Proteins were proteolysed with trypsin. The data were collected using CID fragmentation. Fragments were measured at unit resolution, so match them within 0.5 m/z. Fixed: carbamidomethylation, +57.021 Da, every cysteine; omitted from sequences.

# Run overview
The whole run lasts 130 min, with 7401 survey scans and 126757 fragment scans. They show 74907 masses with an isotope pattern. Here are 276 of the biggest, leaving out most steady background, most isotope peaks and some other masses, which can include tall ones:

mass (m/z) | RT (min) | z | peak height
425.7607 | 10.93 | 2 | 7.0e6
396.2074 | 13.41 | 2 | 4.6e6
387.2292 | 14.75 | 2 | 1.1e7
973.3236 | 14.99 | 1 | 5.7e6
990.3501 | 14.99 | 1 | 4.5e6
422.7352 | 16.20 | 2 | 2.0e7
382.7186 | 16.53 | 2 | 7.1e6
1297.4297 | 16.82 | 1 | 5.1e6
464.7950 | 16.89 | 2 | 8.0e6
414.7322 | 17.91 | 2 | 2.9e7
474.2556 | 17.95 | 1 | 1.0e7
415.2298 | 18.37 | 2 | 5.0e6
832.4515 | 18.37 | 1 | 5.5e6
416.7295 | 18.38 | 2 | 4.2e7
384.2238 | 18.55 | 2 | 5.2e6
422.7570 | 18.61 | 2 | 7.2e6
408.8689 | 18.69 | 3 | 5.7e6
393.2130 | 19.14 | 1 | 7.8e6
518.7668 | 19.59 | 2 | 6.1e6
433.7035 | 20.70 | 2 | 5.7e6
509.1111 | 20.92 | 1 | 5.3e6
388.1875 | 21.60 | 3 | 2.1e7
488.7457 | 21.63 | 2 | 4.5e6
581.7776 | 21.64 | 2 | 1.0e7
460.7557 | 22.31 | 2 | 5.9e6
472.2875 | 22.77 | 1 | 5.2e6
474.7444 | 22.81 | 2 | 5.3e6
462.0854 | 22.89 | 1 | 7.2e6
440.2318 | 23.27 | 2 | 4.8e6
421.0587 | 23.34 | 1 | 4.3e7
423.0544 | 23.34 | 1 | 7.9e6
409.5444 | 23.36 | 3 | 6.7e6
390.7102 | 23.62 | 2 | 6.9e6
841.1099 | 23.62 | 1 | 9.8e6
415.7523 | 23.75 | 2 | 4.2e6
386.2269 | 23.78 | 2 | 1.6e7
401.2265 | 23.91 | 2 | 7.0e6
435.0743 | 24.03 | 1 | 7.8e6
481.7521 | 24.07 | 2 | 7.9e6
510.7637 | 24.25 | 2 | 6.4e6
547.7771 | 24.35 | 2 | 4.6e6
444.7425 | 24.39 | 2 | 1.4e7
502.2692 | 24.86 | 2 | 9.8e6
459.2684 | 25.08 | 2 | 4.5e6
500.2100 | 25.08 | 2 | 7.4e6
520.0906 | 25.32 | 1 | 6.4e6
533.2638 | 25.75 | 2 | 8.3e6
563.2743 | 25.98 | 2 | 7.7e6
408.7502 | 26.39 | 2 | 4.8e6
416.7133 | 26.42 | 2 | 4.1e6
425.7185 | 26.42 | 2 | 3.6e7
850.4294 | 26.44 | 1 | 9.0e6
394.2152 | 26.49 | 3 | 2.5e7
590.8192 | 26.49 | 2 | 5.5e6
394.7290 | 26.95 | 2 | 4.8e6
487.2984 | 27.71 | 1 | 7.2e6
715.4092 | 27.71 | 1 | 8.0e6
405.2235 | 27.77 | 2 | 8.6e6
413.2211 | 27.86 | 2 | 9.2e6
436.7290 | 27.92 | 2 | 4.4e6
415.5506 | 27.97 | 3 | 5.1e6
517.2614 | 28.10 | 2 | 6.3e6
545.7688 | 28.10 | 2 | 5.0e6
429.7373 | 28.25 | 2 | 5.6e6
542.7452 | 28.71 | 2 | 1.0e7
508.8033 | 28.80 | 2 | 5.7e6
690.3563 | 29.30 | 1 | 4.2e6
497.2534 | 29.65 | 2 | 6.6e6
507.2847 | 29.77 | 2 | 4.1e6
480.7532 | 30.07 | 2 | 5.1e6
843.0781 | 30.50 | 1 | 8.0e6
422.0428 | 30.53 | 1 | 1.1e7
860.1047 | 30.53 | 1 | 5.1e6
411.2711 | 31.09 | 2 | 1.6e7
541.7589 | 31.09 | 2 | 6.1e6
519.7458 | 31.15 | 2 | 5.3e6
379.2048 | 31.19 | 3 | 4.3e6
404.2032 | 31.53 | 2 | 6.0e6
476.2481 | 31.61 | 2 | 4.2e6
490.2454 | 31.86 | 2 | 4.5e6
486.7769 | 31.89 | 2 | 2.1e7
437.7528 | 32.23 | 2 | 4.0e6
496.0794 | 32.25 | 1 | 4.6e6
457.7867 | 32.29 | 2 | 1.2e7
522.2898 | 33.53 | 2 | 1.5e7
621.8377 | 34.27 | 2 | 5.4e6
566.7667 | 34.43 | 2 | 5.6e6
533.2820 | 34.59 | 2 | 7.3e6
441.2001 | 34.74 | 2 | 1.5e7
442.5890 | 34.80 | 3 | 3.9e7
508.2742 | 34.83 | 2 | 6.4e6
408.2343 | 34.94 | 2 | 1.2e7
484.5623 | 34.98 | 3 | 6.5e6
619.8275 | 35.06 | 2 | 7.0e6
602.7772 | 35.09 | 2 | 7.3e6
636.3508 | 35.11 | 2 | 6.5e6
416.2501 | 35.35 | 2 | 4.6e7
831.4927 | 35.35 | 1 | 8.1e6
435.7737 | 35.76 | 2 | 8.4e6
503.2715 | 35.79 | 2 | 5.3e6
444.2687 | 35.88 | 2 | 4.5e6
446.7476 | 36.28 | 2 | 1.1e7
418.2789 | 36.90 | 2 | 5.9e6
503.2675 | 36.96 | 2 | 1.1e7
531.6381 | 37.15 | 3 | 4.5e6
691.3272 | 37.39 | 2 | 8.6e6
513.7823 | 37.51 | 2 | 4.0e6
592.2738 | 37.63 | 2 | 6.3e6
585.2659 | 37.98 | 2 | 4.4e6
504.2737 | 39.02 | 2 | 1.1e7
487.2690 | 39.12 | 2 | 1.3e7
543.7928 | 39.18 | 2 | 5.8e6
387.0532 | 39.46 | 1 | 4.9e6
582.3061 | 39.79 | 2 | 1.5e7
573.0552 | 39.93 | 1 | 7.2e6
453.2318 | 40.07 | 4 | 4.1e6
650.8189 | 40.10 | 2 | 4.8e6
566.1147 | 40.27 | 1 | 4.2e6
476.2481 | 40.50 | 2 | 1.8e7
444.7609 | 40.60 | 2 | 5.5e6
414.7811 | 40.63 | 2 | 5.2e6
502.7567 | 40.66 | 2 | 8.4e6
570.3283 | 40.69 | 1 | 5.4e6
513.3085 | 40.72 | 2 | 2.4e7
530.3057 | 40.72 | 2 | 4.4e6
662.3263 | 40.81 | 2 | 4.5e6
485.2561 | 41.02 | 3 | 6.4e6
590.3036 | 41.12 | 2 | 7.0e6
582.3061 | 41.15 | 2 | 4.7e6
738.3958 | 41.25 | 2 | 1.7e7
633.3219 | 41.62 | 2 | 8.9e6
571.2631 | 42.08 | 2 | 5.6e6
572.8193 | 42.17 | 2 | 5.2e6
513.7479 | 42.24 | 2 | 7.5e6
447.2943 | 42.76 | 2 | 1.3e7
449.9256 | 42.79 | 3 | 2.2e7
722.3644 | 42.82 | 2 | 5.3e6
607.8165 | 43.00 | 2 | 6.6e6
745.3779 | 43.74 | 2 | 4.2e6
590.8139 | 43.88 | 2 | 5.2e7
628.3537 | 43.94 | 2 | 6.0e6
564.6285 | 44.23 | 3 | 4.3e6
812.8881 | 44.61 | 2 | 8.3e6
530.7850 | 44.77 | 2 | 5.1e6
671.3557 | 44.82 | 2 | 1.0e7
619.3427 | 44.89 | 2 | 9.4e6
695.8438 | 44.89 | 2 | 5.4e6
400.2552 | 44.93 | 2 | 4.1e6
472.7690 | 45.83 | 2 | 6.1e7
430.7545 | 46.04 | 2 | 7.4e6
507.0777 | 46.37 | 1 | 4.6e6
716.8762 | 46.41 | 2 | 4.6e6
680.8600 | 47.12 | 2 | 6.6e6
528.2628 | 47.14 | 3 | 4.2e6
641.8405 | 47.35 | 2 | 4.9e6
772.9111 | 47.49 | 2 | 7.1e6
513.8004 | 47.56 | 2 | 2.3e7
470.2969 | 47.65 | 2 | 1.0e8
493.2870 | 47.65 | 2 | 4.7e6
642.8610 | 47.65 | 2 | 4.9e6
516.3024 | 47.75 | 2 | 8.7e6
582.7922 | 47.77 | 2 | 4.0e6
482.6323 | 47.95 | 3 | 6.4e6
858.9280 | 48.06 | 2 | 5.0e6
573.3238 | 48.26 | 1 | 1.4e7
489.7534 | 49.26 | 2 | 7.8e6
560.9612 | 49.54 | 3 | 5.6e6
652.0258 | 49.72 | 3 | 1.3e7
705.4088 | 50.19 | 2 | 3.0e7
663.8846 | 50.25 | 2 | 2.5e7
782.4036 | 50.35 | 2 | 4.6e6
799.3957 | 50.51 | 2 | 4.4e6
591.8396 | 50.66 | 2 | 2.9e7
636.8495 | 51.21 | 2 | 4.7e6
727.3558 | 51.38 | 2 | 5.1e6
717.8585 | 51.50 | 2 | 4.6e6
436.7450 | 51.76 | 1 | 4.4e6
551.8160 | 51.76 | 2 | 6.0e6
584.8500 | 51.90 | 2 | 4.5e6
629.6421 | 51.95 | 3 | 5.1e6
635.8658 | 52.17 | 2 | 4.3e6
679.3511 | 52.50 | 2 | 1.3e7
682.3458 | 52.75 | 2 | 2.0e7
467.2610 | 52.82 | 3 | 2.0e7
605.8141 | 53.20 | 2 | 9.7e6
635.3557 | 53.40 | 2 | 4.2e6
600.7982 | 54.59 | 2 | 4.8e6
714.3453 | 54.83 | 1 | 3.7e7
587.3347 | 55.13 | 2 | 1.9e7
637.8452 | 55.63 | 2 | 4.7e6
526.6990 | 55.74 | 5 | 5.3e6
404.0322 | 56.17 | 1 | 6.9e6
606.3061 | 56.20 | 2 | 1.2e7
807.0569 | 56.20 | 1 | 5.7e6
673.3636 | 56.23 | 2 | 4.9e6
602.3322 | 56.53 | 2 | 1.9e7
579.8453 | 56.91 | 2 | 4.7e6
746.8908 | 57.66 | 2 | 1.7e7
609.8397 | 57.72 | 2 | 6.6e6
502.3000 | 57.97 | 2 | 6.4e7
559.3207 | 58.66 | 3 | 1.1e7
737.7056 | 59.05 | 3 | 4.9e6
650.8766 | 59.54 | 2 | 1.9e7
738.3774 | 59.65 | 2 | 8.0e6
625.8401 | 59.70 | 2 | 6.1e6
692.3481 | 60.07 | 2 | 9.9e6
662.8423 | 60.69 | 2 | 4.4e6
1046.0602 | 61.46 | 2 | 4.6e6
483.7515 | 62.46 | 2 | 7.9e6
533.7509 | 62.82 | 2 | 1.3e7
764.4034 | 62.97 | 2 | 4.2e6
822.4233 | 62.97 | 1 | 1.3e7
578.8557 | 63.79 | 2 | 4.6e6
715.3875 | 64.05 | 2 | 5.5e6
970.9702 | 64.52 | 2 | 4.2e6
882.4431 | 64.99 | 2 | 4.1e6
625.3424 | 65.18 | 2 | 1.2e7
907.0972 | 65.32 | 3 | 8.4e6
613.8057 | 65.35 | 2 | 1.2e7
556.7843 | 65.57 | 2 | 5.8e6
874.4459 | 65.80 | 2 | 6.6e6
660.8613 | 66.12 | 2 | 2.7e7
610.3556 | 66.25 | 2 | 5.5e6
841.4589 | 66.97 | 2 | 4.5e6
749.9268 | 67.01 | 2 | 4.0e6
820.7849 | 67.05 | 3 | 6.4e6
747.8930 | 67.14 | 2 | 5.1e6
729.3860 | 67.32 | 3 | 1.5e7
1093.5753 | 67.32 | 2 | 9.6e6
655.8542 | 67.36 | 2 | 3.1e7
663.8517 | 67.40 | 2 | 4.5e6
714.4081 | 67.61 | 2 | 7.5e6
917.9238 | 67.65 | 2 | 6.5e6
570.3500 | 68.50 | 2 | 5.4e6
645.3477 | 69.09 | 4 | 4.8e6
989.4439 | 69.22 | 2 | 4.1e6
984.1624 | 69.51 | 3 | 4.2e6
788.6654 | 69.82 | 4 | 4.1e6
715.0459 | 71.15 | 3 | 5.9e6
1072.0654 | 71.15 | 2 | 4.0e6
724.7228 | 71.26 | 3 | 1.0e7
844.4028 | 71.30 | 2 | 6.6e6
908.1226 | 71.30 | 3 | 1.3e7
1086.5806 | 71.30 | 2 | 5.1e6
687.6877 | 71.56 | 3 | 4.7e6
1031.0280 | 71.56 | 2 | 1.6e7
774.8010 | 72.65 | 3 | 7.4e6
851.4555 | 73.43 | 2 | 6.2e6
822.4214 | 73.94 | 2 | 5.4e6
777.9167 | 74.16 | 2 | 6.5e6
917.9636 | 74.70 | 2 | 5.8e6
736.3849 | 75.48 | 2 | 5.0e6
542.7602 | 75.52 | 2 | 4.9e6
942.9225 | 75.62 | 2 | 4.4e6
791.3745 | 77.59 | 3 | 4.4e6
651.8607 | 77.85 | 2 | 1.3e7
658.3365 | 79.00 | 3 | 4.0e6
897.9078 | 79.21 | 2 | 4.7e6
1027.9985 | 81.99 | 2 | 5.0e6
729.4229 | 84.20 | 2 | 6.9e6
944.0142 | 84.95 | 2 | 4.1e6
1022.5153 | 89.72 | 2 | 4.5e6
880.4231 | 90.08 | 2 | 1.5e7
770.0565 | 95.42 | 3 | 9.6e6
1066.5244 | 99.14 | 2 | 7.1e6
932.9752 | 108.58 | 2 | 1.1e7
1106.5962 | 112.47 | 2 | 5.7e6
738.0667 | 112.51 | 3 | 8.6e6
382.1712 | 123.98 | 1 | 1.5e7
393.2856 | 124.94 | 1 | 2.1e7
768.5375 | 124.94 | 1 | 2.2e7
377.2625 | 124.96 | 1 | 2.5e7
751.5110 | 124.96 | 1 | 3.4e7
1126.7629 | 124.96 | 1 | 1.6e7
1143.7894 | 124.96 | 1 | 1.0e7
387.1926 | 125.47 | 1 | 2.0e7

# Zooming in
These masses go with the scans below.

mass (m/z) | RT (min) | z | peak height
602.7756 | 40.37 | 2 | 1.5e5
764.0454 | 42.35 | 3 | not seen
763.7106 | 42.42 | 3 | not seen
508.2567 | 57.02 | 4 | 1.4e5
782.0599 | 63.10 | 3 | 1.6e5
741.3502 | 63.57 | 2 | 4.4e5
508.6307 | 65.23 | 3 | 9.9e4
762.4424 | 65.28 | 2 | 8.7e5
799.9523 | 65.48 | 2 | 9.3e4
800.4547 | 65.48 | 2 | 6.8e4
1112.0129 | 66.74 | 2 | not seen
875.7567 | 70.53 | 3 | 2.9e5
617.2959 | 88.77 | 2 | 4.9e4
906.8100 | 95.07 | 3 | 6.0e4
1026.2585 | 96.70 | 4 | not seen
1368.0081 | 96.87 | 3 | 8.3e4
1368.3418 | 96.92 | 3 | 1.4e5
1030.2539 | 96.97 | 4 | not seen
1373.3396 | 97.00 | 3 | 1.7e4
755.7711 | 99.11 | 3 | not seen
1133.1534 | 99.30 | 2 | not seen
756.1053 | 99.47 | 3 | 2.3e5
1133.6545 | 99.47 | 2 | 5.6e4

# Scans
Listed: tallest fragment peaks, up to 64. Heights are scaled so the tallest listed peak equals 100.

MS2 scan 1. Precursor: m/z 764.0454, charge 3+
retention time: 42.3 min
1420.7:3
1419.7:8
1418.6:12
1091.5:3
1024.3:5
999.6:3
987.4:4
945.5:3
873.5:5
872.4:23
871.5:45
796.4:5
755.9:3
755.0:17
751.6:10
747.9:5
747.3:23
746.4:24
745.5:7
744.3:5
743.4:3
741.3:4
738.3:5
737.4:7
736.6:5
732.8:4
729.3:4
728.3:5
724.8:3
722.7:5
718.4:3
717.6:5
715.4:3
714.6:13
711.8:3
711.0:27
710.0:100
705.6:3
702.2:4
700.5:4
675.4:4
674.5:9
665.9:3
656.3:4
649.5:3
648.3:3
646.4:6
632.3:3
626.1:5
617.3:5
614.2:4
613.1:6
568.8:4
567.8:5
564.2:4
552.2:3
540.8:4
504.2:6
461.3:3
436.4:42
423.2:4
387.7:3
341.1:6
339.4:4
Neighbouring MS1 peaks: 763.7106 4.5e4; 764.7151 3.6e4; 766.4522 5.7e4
Candidate sequences:
  HPPAAYGAPPPAYGAPPPAYGGGR selected as M+1 - 0.90
What each peak is: 436.4 y9^2, 617.3 y13^2, 674.5 b14^2, 710.0 b15^2, 714.6 y15^2, 871.5 y9, 872.4 y9+i, 999.6 y11, 1418.6 b15, 1419.7 b15+i

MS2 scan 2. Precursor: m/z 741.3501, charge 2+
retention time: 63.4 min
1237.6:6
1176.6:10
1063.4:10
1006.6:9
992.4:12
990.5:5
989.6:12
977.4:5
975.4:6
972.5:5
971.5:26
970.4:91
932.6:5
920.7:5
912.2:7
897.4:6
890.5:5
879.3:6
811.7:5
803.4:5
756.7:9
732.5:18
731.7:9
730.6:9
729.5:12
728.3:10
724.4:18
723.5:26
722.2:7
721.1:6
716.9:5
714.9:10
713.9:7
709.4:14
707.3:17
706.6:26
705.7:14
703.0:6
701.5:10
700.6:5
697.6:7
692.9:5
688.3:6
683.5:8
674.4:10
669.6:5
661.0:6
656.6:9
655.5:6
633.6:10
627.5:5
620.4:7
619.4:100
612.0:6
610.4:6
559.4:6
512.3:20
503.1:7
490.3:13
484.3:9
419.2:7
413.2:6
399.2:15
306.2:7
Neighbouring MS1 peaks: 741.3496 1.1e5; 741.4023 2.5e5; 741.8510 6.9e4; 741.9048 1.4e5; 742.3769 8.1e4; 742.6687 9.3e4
Candidate sequences:
  DEPYSSEAIALMR - 0.99
What each peak is: 306.2 y2, 419.2 y3, 490.3 y4, 619.4 y11^2, 674.4 y6, 732.5 parent-18^2, 803.4 y7, 879.3 b8, 890.5 y8, 992.4 b9, 1063.4 b10, 1176.6 b11, 1237.6 y11

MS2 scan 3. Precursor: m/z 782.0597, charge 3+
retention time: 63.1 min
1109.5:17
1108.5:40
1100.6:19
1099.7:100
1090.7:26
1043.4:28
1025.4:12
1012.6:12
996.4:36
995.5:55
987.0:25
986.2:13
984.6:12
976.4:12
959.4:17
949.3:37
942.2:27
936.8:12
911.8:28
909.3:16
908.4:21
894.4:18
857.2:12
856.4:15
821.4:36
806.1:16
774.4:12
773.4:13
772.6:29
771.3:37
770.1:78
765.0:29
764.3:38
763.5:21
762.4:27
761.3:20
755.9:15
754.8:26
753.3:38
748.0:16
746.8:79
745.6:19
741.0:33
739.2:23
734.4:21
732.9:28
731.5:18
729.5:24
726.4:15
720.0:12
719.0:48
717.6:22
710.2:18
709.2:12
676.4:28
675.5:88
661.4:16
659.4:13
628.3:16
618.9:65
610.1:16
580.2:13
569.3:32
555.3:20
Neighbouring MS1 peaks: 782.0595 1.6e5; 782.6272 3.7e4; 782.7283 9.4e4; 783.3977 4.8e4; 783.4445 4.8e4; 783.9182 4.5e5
Candidate sequences:
  CVAVHPTQPFVLSSSDDMLIK - 0.99
What each peak is: 569.3 b10^2, 618.9 b11^2, 675.5 b12^2, 719.0 b13^2, 726.4 y13^2, 734.4 y6, 762.4 b14^2, 806.1 b15^2, 821.4 y7, 908.4 y8, 909.3 y8+i, 995.5 y9, 996.4 y9+i, 1043.4 y19^2 or b19^2, 1099.7 b20^2, 1108.5 y10, 1109.5 y10+i

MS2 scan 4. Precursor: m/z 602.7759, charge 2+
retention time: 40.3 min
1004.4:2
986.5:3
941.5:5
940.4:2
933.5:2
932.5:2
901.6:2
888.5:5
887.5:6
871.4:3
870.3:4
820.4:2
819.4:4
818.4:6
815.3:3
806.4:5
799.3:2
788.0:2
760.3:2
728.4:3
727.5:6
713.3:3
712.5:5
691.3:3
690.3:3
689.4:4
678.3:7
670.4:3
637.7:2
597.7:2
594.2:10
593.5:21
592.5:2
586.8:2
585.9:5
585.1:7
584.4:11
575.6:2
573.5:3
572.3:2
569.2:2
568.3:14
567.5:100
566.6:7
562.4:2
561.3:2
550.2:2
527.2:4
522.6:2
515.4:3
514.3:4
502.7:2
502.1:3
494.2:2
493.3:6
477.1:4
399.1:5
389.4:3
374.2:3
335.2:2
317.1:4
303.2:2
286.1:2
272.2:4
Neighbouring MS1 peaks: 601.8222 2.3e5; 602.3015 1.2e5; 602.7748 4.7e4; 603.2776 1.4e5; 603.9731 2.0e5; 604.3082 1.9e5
Candidate sequences:
  DGLLQGQSASDN - 0.99
What each peak is: 335.2 y3, 493.3 y5, 494.2 y5+i, 527.2 b5, 567.5 b6-17, 568.3 b6-17+i, 584.4 b6, 593.5 parent-18^2, 678.3 y7, 712.5 b7, 806.4 y8

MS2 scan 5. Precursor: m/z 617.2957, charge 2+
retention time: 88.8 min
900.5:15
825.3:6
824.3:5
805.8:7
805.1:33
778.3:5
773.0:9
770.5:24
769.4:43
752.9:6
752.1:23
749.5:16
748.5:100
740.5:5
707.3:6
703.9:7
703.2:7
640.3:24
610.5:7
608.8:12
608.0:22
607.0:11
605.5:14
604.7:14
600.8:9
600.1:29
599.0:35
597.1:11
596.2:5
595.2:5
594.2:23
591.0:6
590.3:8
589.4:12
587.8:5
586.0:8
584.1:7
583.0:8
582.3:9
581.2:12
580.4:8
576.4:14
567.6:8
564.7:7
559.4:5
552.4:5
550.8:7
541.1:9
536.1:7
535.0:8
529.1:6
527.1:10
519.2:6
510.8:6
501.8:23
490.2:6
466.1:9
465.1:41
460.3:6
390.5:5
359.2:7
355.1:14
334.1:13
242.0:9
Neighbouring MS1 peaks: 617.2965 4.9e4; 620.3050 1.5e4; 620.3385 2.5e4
Candidate sequences:
  DVLQALEMPSM - 0.99
What each peak is: 334.1 y3, 465.1 y4, 466.1 y4+i, 527.1 b5, 594.2 y5, 595.2 y5+i, 640.3 b6, 707.3 y6, 769.4 b7, 770.5 b7+i, 778.3 y7, 900.5 b8

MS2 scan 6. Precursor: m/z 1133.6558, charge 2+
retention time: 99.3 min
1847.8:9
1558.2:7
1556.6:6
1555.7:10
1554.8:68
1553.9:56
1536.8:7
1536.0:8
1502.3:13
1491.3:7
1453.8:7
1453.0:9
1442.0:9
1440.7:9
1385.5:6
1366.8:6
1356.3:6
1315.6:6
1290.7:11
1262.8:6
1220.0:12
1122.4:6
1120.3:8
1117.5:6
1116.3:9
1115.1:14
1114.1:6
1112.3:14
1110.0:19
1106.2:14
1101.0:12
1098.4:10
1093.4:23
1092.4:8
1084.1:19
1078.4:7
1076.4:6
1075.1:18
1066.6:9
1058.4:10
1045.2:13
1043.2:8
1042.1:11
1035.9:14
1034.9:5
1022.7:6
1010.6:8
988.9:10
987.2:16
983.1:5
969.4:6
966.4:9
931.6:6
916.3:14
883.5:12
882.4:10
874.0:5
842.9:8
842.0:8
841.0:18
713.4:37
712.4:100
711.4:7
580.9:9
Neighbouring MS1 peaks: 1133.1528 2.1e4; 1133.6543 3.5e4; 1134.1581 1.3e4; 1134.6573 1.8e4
Candidate sequences:
  IPGVGLLYTELVQGIPPVFPR selected as M+1 - 0.80
What each peak is: 712.4 y6, 713.4 y6+i, 882.4 y8, 1010.6 y9, 1366.8 b13-17, 1440.7 b14, 1453.0 y13, 1536.0 b15-18, 1553.9 b15

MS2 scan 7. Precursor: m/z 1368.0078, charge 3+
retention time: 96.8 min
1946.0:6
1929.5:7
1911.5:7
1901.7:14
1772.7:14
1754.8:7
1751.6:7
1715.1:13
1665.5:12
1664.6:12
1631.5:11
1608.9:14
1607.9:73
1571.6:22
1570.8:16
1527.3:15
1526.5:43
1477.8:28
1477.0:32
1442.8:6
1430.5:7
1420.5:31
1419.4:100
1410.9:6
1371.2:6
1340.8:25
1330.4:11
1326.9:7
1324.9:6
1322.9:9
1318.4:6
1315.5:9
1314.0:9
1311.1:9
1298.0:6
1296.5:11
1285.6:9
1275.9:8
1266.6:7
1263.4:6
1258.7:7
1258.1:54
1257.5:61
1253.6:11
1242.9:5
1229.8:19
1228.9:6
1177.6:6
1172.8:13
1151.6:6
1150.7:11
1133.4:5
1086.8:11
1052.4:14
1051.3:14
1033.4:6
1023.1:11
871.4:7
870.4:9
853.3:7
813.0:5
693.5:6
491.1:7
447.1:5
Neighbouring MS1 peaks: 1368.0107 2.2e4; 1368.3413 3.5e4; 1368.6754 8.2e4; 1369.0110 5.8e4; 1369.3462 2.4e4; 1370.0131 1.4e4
Candidate sequences:
  NPAYLDTLYVDPLIGPDTVSTMPDQALDAFIDHGTVAR - 0.90
What each peak is: 693.5 y13^2, 870.4 b8-18, 1023.1 y19^2, 1051.3 b9, 1086.8 y10, 1150.7 b10, 1151.6 b10+i, 1257.5 y24^2, 1314.0 y25^2, 1330.4 y37^3, 1419.4 y27^2, 1477.0 y28^2, 1526.5 y29^2, 1570.8 b14-18, 1607.9 y30^2, 1664.6 y31^2, 1715.1 y32^2, 1772.7 y33^2, 1901.7 y35-18^2, 1946.0 y36^2

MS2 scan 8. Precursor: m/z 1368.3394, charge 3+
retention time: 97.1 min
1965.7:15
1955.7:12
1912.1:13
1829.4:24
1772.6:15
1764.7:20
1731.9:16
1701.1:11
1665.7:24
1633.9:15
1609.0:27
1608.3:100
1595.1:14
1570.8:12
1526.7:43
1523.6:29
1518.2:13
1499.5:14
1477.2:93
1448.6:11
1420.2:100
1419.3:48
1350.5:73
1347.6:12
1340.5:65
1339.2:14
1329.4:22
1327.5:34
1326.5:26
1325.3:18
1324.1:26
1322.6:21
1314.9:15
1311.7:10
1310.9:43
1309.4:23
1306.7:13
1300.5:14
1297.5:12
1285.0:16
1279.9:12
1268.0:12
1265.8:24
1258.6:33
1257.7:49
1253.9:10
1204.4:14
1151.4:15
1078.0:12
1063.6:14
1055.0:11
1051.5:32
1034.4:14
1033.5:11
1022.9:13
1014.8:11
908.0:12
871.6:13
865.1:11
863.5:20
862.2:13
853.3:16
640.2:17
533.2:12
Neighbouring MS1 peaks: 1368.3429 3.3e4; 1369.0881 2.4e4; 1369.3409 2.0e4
Candidate sequences:
  NPAYLDTLYVDPLIGPDTVSTMPDQALDAFIDHGTVAR selected as M+1 - 0.45
  NPAYLDTLYVDPLIGPDTVSTMPDQ[+0.9840]ALDAFIDHGTVAR - 0.15
What each peak is under the best match: 640.2 y6, 863.5 y16^2, 1022.9 y19^2, 1033.5 b9-18, 1034.4 b9-17, 1051.5 b9, 1257.7 y24^2, 1265.8 b11, 1350.5 b25-18^2, 1419.3 y27^2, 1526.7 y29^2, 1570.8 b14-18, 1609.0 b30-18^2, 1731.9 b32^2, 1772.6 y33^2, 1829.4 b34^2 or y34^2, 1955.7 b37-18^2

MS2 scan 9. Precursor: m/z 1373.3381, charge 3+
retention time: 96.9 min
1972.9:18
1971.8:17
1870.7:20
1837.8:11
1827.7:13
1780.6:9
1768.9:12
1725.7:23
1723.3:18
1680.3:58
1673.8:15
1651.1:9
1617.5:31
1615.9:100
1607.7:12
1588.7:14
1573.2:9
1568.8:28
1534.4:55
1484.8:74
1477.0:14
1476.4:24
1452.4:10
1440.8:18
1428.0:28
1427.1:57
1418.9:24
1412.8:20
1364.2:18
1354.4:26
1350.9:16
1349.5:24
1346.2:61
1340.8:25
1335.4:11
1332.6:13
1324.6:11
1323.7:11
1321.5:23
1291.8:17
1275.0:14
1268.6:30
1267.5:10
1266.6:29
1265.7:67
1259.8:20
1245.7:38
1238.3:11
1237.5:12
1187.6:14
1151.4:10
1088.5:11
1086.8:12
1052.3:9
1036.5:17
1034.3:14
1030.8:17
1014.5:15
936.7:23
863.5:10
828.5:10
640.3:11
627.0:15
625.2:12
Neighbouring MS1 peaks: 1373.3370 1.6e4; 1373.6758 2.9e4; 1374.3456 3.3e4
Compared with scan 7, the neutral mass is about 15.99 Da heavier. The peaks in common include that scan's y10. Moved by the same mass, divided by the ion's charge: that scan's y27^2 to 1427.1, y28^2 to 1484.8, y29^2 to 1534.4, y30^2 to 1615.9, y32^2 to 1723.3.
Candidate sequences:
  NPAYLDTLYVDPLIGPDTVSTM[+15.9949]PDQALDAFIDHGTVAR - 0.90
What each peak is: 640.3 y6, 863.5 y16^2, 1086.8 y10, 1237.5 y23^2 or a11, 1245.7 b23^2, 1265.7 y24^2 or b11, 1427.1 y27^2, 1484.8 y28^2, 1534.4 y29^2, 1588.7 b14, 1615.9 y30^2, 1723.3 y32^2, 1725.7 y16, 1780.6 y33^2

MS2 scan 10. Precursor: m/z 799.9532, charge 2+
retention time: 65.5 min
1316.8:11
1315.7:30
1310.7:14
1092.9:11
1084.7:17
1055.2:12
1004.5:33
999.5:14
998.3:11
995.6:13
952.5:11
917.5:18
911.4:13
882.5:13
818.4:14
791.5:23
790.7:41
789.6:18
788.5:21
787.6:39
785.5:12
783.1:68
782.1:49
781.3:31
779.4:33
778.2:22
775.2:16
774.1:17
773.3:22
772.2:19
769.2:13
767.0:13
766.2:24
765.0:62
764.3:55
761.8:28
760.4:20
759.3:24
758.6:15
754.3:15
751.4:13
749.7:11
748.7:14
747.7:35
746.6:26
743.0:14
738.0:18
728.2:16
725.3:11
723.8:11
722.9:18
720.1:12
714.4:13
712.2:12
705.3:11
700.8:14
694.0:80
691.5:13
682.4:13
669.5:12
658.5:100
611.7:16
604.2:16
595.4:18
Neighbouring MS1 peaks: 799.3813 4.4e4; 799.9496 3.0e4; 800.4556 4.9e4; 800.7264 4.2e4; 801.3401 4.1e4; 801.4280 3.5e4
Candidate sequences:
  LVAPDVSVLTSDAAIK - 0.99
What each peak is: 595.4 b6, 604.2 y6, 658.5 y13^2, 682.4 b7, 694.0 y14^2, 705.3 y7, 781.3 b8, 790.7 parent-18^2, 818.4 y8, 917.5 y9, 995.6 b10, 1004.5 y10, 1315.7 y13, 1316.8 y13+i

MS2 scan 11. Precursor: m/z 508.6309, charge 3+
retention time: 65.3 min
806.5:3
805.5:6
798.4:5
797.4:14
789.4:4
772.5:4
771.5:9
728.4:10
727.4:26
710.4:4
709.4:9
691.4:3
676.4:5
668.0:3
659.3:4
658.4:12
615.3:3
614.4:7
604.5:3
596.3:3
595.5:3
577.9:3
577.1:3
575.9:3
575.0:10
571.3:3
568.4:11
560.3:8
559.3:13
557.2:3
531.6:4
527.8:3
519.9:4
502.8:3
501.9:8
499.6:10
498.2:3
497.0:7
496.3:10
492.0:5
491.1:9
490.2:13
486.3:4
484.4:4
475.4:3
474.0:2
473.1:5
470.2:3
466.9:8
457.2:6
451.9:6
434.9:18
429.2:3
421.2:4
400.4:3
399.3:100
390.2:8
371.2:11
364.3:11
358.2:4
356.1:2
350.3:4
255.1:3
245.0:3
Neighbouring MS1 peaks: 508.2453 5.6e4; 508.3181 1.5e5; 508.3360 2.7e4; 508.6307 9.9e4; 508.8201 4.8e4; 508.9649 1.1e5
Candidate sequences:
  TASLLAGIPETVPVR - 0.99
What each peak is: 364.3 b8^2, 371.2 y3, 390.2 y7-18^2, 399.3 y7^2, 486.3 b5, 557.2 b6, 568.4 b12-18^2, 571.3 y5, 614.4 b7, 615.3 b7+i, 709.4 b8-18, 710.4 b8-18+i, 727.4 b8, 728.4 b8+i, 797.4 y7, 798.4 y7+i

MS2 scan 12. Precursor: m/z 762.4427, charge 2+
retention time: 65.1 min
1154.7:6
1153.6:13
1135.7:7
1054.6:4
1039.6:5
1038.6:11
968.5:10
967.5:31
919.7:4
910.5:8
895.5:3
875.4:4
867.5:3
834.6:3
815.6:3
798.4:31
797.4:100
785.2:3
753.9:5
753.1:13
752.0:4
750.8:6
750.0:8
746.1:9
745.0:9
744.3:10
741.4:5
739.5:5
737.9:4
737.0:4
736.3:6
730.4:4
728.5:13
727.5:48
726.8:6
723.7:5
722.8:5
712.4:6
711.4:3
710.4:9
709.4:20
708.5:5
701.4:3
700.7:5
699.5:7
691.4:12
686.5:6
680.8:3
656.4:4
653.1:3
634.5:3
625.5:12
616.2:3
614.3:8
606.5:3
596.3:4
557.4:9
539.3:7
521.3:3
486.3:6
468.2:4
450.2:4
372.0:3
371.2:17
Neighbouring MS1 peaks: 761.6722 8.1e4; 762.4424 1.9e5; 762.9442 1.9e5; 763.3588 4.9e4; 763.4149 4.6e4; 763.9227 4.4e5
The same neutral mass as scan 11, at another charge and at about the same time. The peaks in common include that scan's b5, b6, b7, b8, y3 and y7.
Candidate sequences:
  TASLLAGIPETVPVR - 0.99
What each peak is: 371.2 y3, 372.0 y3+i, 468.2 b5-18, 486.3 b5, 539.3 b6-18, 557.4 b6, 596.3 b7-18, 614.3 b7, 709.4 b8-18, 710.4 b8-18+i, 727.5 b8, 728.5 b8+i, 797.4 y7, 798.4 y7+i, 910.5 y8, 967.5 y9, 968.5 y9+i, 1038.6 y10, 1039.6 y10+i, 1054.6 b11, 1135.7 b12-18, 1153.6 b12, 1154.7 b12+i

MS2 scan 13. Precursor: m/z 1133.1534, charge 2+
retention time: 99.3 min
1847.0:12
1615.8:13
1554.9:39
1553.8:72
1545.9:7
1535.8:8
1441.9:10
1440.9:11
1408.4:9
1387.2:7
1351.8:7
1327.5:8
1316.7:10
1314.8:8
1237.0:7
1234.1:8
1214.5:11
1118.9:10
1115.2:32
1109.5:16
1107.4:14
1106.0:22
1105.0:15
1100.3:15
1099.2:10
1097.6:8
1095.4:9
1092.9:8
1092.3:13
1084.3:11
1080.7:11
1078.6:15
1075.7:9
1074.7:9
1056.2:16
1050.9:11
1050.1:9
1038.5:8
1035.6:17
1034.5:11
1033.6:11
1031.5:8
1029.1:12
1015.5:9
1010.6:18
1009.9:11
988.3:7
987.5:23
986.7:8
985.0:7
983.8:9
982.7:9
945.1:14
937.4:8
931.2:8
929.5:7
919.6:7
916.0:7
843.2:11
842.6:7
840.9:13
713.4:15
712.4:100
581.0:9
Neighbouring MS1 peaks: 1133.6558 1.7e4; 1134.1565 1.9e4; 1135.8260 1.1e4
Candidate sequences:
  IPGVGLLYTELVQGIPPVFPR - 0.90
What each peak is: 712.4 y6, 713.4 y6+i, 1010.6 y9, 1015.5 a10, 1109.5 y10, 1351.8 y12, 1440.9 b14, 1441.9 b14+i, 1535.8 b15-18, 1553.8 b15, 1554.9 b15+i, 1615.8 y14, 1847.0 b18

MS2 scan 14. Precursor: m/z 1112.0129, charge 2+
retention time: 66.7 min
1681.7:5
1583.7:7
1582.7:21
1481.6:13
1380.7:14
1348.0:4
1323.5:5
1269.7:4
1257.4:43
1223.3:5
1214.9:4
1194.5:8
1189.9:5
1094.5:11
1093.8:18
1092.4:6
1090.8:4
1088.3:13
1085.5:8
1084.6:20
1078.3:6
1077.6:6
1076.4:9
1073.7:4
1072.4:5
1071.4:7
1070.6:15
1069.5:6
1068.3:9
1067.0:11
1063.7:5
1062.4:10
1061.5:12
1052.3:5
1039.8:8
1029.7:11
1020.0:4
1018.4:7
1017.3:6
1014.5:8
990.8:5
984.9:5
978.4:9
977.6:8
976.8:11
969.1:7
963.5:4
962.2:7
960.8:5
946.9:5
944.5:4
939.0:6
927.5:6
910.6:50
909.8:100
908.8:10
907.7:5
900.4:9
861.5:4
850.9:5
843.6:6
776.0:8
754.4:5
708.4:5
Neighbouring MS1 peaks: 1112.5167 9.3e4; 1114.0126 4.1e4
Candidate sequences:
  LEEVAVTTGEEDEDSLLDMK - 0.90
What each peak is: 843.6 b8, 900.4 b9, 1029.7 b10, 1194.5 y10, 1323.5 y11, 1380.7 y12, 1481.6 y13, 1582.7 y14, 1583.7 y14+i, 1681.7 y15

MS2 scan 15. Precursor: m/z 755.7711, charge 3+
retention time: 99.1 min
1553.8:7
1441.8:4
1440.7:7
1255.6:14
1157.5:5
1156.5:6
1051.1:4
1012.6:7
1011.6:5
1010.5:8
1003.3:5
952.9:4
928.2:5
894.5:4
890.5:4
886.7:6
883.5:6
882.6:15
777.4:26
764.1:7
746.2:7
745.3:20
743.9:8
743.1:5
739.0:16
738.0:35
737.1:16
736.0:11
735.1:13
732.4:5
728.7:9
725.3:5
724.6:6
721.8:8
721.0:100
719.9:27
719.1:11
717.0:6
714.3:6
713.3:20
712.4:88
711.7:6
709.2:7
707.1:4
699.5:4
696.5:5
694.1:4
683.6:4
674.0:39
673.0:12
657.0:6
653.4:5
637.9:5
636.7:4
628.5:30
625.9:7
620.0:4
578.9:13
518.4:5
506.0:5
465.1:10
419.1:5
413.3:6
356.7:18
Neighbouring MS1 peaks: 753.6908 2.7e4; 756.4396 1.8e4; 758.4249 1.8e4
The same neutral mass as scan 13, at another charge and at about the same time. Shared peaks include that scan's b14, b15, y6 and y9.
Candidate sequences:
  IPGVGLLYTELVQGIPPVFPR - 0.90
What each peak is: 356.7 y6^2, 413.3 y7^2, 419.1 y3, 518.4 y4, 578.9 b11^2, 628.5 b12^2, 712.4 y6, 713.3 y6+i, 721.0 b14^2, 777.4 b15^2, 882.6 y8, 883.5 y8+i, 1010.5 y9, 1011.6 y9+i, 1156.5 b11, 1157.5 b11+i, 1255.6 b12, 1440.7 b14, 1441.8 b14+i, 1553.8 b15

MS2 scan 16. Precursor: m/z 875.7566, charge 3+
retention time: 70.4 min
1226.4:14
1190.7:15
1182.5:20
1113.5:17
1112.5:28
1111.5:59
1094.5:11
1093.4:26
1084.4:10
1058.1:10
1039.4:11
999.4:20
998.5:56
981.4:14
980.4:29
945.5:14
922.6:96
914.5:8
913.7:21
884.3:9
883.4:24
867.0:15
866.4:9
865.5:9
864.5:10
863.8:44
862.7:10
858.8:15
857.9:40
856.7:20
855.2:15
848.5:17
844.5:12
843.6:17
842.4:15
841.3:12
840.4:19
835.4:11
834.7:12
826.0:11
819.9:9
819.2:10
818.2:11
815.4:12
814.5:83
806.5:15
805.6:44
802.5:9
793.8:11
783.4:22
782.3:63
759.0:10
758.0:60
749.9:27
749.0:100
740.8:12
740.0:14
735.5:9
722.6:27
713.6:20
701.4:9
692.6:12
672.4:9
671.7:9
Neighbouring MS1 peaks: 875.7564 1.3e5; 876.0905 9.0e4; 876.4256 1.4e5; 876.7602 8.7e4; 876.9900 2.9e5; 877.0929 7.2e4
Candidate sequences:
  SDLSHGANFAITGATALDTPYFEAR - 0.99
What each peak is: 722.6 b15^2, 749.0 b16-18^2, 758.0 b16^2, 782.3 y6 or b8, 814.5 b17^2, 883.4 y7, 884.3 y7+i, 922.6 y17^2 or b19^2, 980.4 y8-18, 998.5 y8, 999.4 y8+i, 1111.5 y9, 1112.5 y9+i, 1182.5 y10, 1190.7 b23^2

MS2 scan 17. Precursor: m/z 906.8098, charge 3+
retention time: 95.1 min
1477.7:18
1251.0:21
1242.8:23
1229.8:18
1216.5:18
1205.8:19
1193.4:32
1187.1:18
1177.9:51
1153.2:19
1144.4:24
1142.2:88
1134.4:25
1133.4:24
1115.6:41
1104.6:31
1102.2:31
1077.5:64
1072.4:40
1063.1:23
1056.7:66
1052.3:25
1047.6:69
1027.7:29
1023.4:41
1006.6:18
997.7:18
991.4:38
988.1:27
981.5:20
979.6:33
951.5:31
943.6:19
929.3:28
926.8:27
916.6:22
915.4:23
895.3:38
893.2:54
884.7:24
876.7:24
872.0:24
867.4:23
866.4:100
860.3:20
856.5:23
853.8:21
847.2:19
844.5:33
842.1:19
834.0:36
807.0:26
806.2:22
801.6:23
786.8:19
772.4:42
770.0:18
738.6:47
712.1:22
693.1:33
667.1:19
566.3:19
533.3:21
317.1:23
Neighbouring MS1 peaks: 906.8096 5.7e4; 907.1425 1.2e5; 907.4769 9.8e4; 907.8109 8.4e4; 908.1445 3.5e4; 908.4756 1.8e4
Candidate sequences:
  LDALVIIGGVTSNTDAAQLAETFAEAK - 0.90
What each peak is: 738.6 b7, 834.0 y16^2, 866.4 y8, 867.4 y8+i, 884.7 y17^2, 951.5 b10, 979.6 y9, 991.4 y20^2, 1047.6 y21^2, 1077.5 b22^2, 1104.6 y22^2, 1142.2 b23-18^2, 1177.9 b24-18^2

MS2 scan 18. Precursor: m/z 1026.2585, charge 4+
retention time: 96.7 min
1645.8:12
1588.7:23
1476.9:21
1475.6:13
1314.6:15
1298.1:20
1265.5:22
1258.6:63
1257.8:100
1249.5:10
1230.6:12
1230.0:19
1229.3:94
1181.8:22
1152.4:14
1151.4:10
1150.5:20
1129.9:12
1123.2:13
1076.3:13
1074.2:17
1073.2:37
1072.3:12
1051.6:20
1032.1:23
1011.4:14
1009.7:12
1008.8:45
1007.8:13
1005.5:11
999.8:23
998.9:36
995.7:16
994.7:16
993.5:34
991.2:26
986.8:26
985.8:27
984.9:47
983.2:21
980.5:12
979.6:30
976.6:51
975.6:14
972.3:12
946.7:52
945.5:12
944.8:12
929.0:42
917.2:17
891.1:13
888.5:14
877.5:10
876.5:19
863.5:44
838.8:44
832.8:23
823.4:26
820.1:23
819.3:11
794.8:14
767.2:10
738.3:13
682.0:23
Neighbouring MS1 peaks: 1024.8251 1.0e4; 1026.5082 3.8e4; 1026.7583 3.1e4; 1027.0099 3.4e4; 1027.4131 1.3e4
The same neutral mass as scan 7, at another charge and at about the same time. Recurring here: that scan's b9, b10, y24^2 and y28^2.
Candidate sequences:
  NPAYLDTLYVDPLIGPDTVSTMPDQALDAFIDHGTVAR - 0.90
What each peak is: 738.3 y7-17 or b13^2, 838.8 y24^3, 863.5 y16^2, 888.5 b8, 929.0 y17^2, 946.7 y27^3, 979.6 y18^2, 984.9 y28^3, 1051.6 b9, 1123.2 y21^2, 1150.5 b10, 1151.4 b10+i, 1229.3 y23^2, 1257.8 y24^2, 1265.5 b11, 1314.6 y12, 1475.6 b13, 1476.9 y28^2, 1588.7 b14, 1645.8 b15

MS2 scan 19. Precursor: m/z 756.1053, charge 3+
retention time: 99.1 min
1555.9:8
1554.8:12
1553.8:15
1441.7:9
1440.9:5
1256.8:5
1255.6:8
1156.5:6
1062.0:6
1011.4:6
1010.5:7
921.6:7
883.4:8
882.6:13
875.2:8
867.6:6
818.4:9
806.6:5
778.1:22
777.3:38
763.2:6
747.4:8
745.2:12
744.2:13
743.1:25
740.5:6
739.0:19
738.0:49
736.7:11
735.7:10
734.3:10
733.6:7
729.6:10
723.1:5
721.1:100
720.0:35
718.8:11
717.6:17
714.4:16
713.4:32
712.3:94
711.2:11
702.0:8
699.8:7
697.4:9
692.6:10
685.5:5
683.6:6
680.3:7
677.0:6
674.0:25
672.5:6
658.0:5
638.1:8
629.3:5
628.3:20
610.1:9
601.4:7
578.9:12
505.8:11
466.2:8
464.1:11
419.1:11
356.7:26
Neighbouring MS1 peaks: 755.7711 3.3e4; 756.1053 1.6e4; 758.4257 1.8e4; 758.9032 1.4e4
Candidate sequences:
  IPGVGLLYTELVQGIPPVFPR selected as M+1 - 0.90
What each peak is: 356.7 y6^2, 419.1 y3, 505.8 y9^2, 578.9 b11^2, 628.3 b12^2, 692.6 b13^2, 712.3 y6, 713.4 y6+i, 721.1 b14^2, 777.3 b15^2, 882.6 y8, 883.4 y8+i, 921.6 y16^2, 1010.5 y9, 1156.5 b11, 1255.6 b12, 1256.8 b12+i, 1440.9 b14, 1553.8 b15, 1554.8 b15+i

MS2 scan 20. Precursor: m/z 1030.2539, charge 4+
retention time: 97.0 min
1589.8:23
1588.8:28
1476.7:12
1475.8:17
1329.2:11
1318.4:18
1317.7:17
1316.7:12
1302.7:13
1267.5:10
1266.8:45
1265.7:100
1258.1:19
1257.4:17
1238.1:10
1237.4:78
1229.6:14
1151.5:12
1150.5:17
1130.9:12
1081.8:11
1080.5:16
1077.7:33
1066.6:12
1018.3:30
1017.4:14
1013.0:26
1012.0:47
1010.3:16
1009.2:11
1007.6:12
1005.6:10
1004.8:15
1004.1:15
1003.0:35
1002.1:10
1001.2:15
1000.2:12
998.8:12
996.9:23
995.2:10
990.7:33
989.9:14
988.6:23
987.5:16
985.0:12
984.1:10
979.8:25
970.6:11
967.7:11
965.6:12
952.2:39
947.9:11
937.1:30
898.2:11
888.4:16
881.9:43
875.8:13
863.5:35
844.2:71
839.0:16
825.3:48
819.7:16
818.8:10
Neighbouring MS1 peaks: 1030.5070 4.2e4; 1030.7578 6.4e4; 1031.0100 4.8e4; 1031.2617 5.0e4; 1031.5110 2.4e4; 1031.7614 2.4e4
Compared with scan 18, the neutral mass is about 15.98 Da heavier. The peaks in common include that scan's b8, b10, b13, b14 and y16^2. Shifted by that mass, divided by the ion's charge: that scan's y17^2 to 937.1, y21^2 to 1130.9, y23^2 to 1237.4, y24^3 to 844.2, y27^3 to 952.2.
Candidate sequences:
  NPAYLDTLYVDPLIGPDTVSTM[+15.9949]PDQALDAFIDHGTVAR - 0.90
What each peak is: 825.3 y23^3, 844.2 y24^3, 863.5 y16^2, 881.9 y25^3, 888.4 b8, 937.1 y17^2, 952.2 y27^3, 1077.7 y30^3, 1080.5 y20^2, 1130.9 y21^2, 1150.5 b10, 1151.5 b10+i, 1237.4 y23^2, 1265.7 y24^2 or b11, 1475.8 b13, 1476.7 b13+i, 1588.8 b14, 1589.8 b14+i

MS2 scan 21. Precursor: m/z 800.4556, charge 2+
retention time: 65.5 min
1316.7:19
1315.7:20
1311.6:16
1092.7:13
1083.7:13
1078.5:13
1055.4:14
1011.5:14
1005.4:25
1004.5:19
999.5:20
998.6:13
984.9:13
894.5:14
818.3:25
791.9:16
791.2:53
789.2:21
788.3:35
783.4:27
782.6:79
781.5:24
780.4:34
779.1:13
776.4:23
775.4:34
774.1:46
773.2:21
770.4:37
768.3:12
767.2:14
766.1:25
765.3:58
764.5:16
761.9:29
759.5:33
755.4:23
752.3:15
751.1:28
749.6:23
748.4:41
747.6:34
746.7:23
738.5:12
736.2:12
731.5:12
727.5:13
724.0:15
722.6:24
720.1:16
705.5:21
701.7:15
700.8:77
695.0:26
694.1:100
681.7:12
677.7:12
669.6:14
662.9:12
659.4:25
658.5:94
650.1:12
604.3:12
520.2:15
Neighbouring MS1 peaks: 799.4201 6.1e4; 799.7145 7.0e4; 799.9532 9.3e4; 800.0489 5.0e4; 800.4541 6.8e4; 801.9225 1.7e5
Candidate sequences:
  LVAPDVSVLTSDAAIK selected as M+1 - 0.50
What each peak is: 604.3 y6, 658.5 y13^2, 694.1 y14^2, 705.5 y7, 791.2 parent-18^2, 818.3 y8, 894.5 b9, 1004.5 y10, 1315.7 y13, 1316.7 y13+i

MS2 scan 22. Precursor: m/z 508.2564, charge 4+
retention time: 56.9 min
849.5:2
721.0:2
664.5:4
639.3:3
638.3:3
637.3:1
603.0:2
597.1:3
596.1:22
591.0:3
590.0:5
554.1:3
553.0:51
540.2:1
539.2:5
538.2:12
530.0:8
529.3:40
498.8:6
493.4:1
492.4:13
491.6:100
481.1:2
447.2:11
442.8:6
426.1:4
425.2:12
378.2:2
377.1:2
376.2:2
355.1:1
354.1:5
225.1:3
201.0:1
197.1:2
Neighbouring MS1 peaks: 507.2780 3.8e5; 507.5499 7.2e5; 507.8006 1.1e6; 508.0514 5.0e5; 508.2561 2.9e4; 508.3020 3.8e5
Candidate sequences:
  DHFEPKPTDIFLVSCPK - 0.99
What each peak is: 225.1 a2, 481.1 b12^3, 491.6 y4, 492.4 y4+i, 529.3 b4, 664.5 b11^2

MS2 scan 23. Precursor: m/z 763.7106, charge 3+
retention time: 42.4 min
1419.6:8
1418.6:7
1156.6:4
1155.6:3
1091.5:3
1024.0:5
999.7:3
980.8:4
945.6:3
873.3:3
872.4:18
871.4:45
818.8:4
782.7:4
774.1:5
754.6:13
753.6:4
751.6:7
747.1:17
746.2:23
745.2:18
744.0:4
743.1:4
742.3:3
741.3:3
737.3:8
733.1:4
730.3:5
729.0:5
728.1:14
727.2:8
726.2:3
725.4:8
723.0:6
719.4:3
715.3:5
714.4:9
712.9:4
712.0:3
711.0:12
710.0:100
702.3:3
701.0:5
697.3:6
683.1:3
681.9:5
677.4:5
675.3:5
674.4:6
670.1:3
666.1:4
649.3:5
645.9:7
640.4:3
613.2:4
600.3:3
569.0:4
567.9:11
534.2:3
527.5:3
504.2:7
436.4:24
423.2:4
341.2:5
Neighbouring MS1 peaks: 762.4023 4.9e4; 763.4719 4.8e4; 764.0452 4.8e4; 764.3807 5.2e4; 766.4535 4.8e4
Candidate sequences:
  HPPAAYGAPPPAYGAPPPAYGGGR - 0.90
What each peak is: 436.4 y9^2, 645.9 b13^2, 674.4 b14^2, 677.4 y7, 710.0 b15^2, 714.4 y15^2, 754.6 y16-17^2, 871.4 y9, 872.4 y9+i, 999.7 y11, 1418.6 b15

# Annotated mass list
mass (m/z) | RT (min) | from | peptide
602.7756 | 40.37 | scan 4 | DGLLQGQSASDN
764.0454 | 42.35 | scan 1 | HPPAAYGAPPPAYGAPPPAYGGGR selected as M+1
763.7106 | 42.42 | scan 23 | HPPAAYGAPPPAYGAPPPAYGGGR
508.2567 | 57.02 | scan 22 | DHFEPKPTDIFLVSCPK
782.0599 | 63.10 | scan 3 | CVAVHPTQPFVLSSSDDMLIK
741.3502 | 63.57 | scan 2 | DEPYSSEAIALMR
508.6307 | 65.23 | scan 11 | TASLLAGIPETVPVR
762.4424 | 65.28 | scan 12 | TASLLAGIPETVPVR
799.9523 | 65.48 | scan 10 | LVAPDVSVLTSDAAIK
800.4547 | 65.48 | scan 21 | LVAPDVSVLTSDAAIK selected as M+1 (only a guess)
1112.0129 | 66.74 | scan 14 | LEEVAVTTGEEDEDSLLDMK
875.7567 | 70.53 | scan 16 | SDLSHGANFAITGATALDTPYFEAR
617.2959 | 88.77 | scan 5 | DVLQALEMPSM
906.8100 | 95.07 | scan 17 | LDALVIIGGVTSNTDAAQLAETFAEAK
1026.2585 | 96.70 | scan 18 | NPAYLDTLYVDPLIGPDTVSTMPDQALDAFIDHGTVAR
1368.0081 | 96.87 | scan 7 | NPAYLDTLYVDPLIGPDTVSTMPDQALDAFIDHGTVAR
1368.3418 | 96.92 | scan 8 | NPAYLDTLYVDPLIGPDTVSTMPDQALDAFIDHGTVAR selected as M+1 (only a guess)
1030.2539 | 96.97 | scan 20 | NPAYLDTLYVDPLIGPDTVSTM[+15.9949]PDQALDAFIDHGTVAR
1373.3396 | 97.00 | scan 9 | NPAYLDTLYVDPLIGPDTVSTM[+15.9949]PDQALDAFIDHGTVAR
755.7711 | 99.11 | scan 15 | IPGVGLLYTELVQGIPPVFPR
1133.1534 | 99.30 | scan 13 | IPGVGLLYTELVQGIPPVFPR
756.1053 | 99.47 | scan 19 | IPGVGLLYTELVQGIPPVFPR selected as M+1
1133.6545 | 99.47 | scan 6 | IPGVGLLYTELVQGIPPVFPR selected as M+1 (uncertain)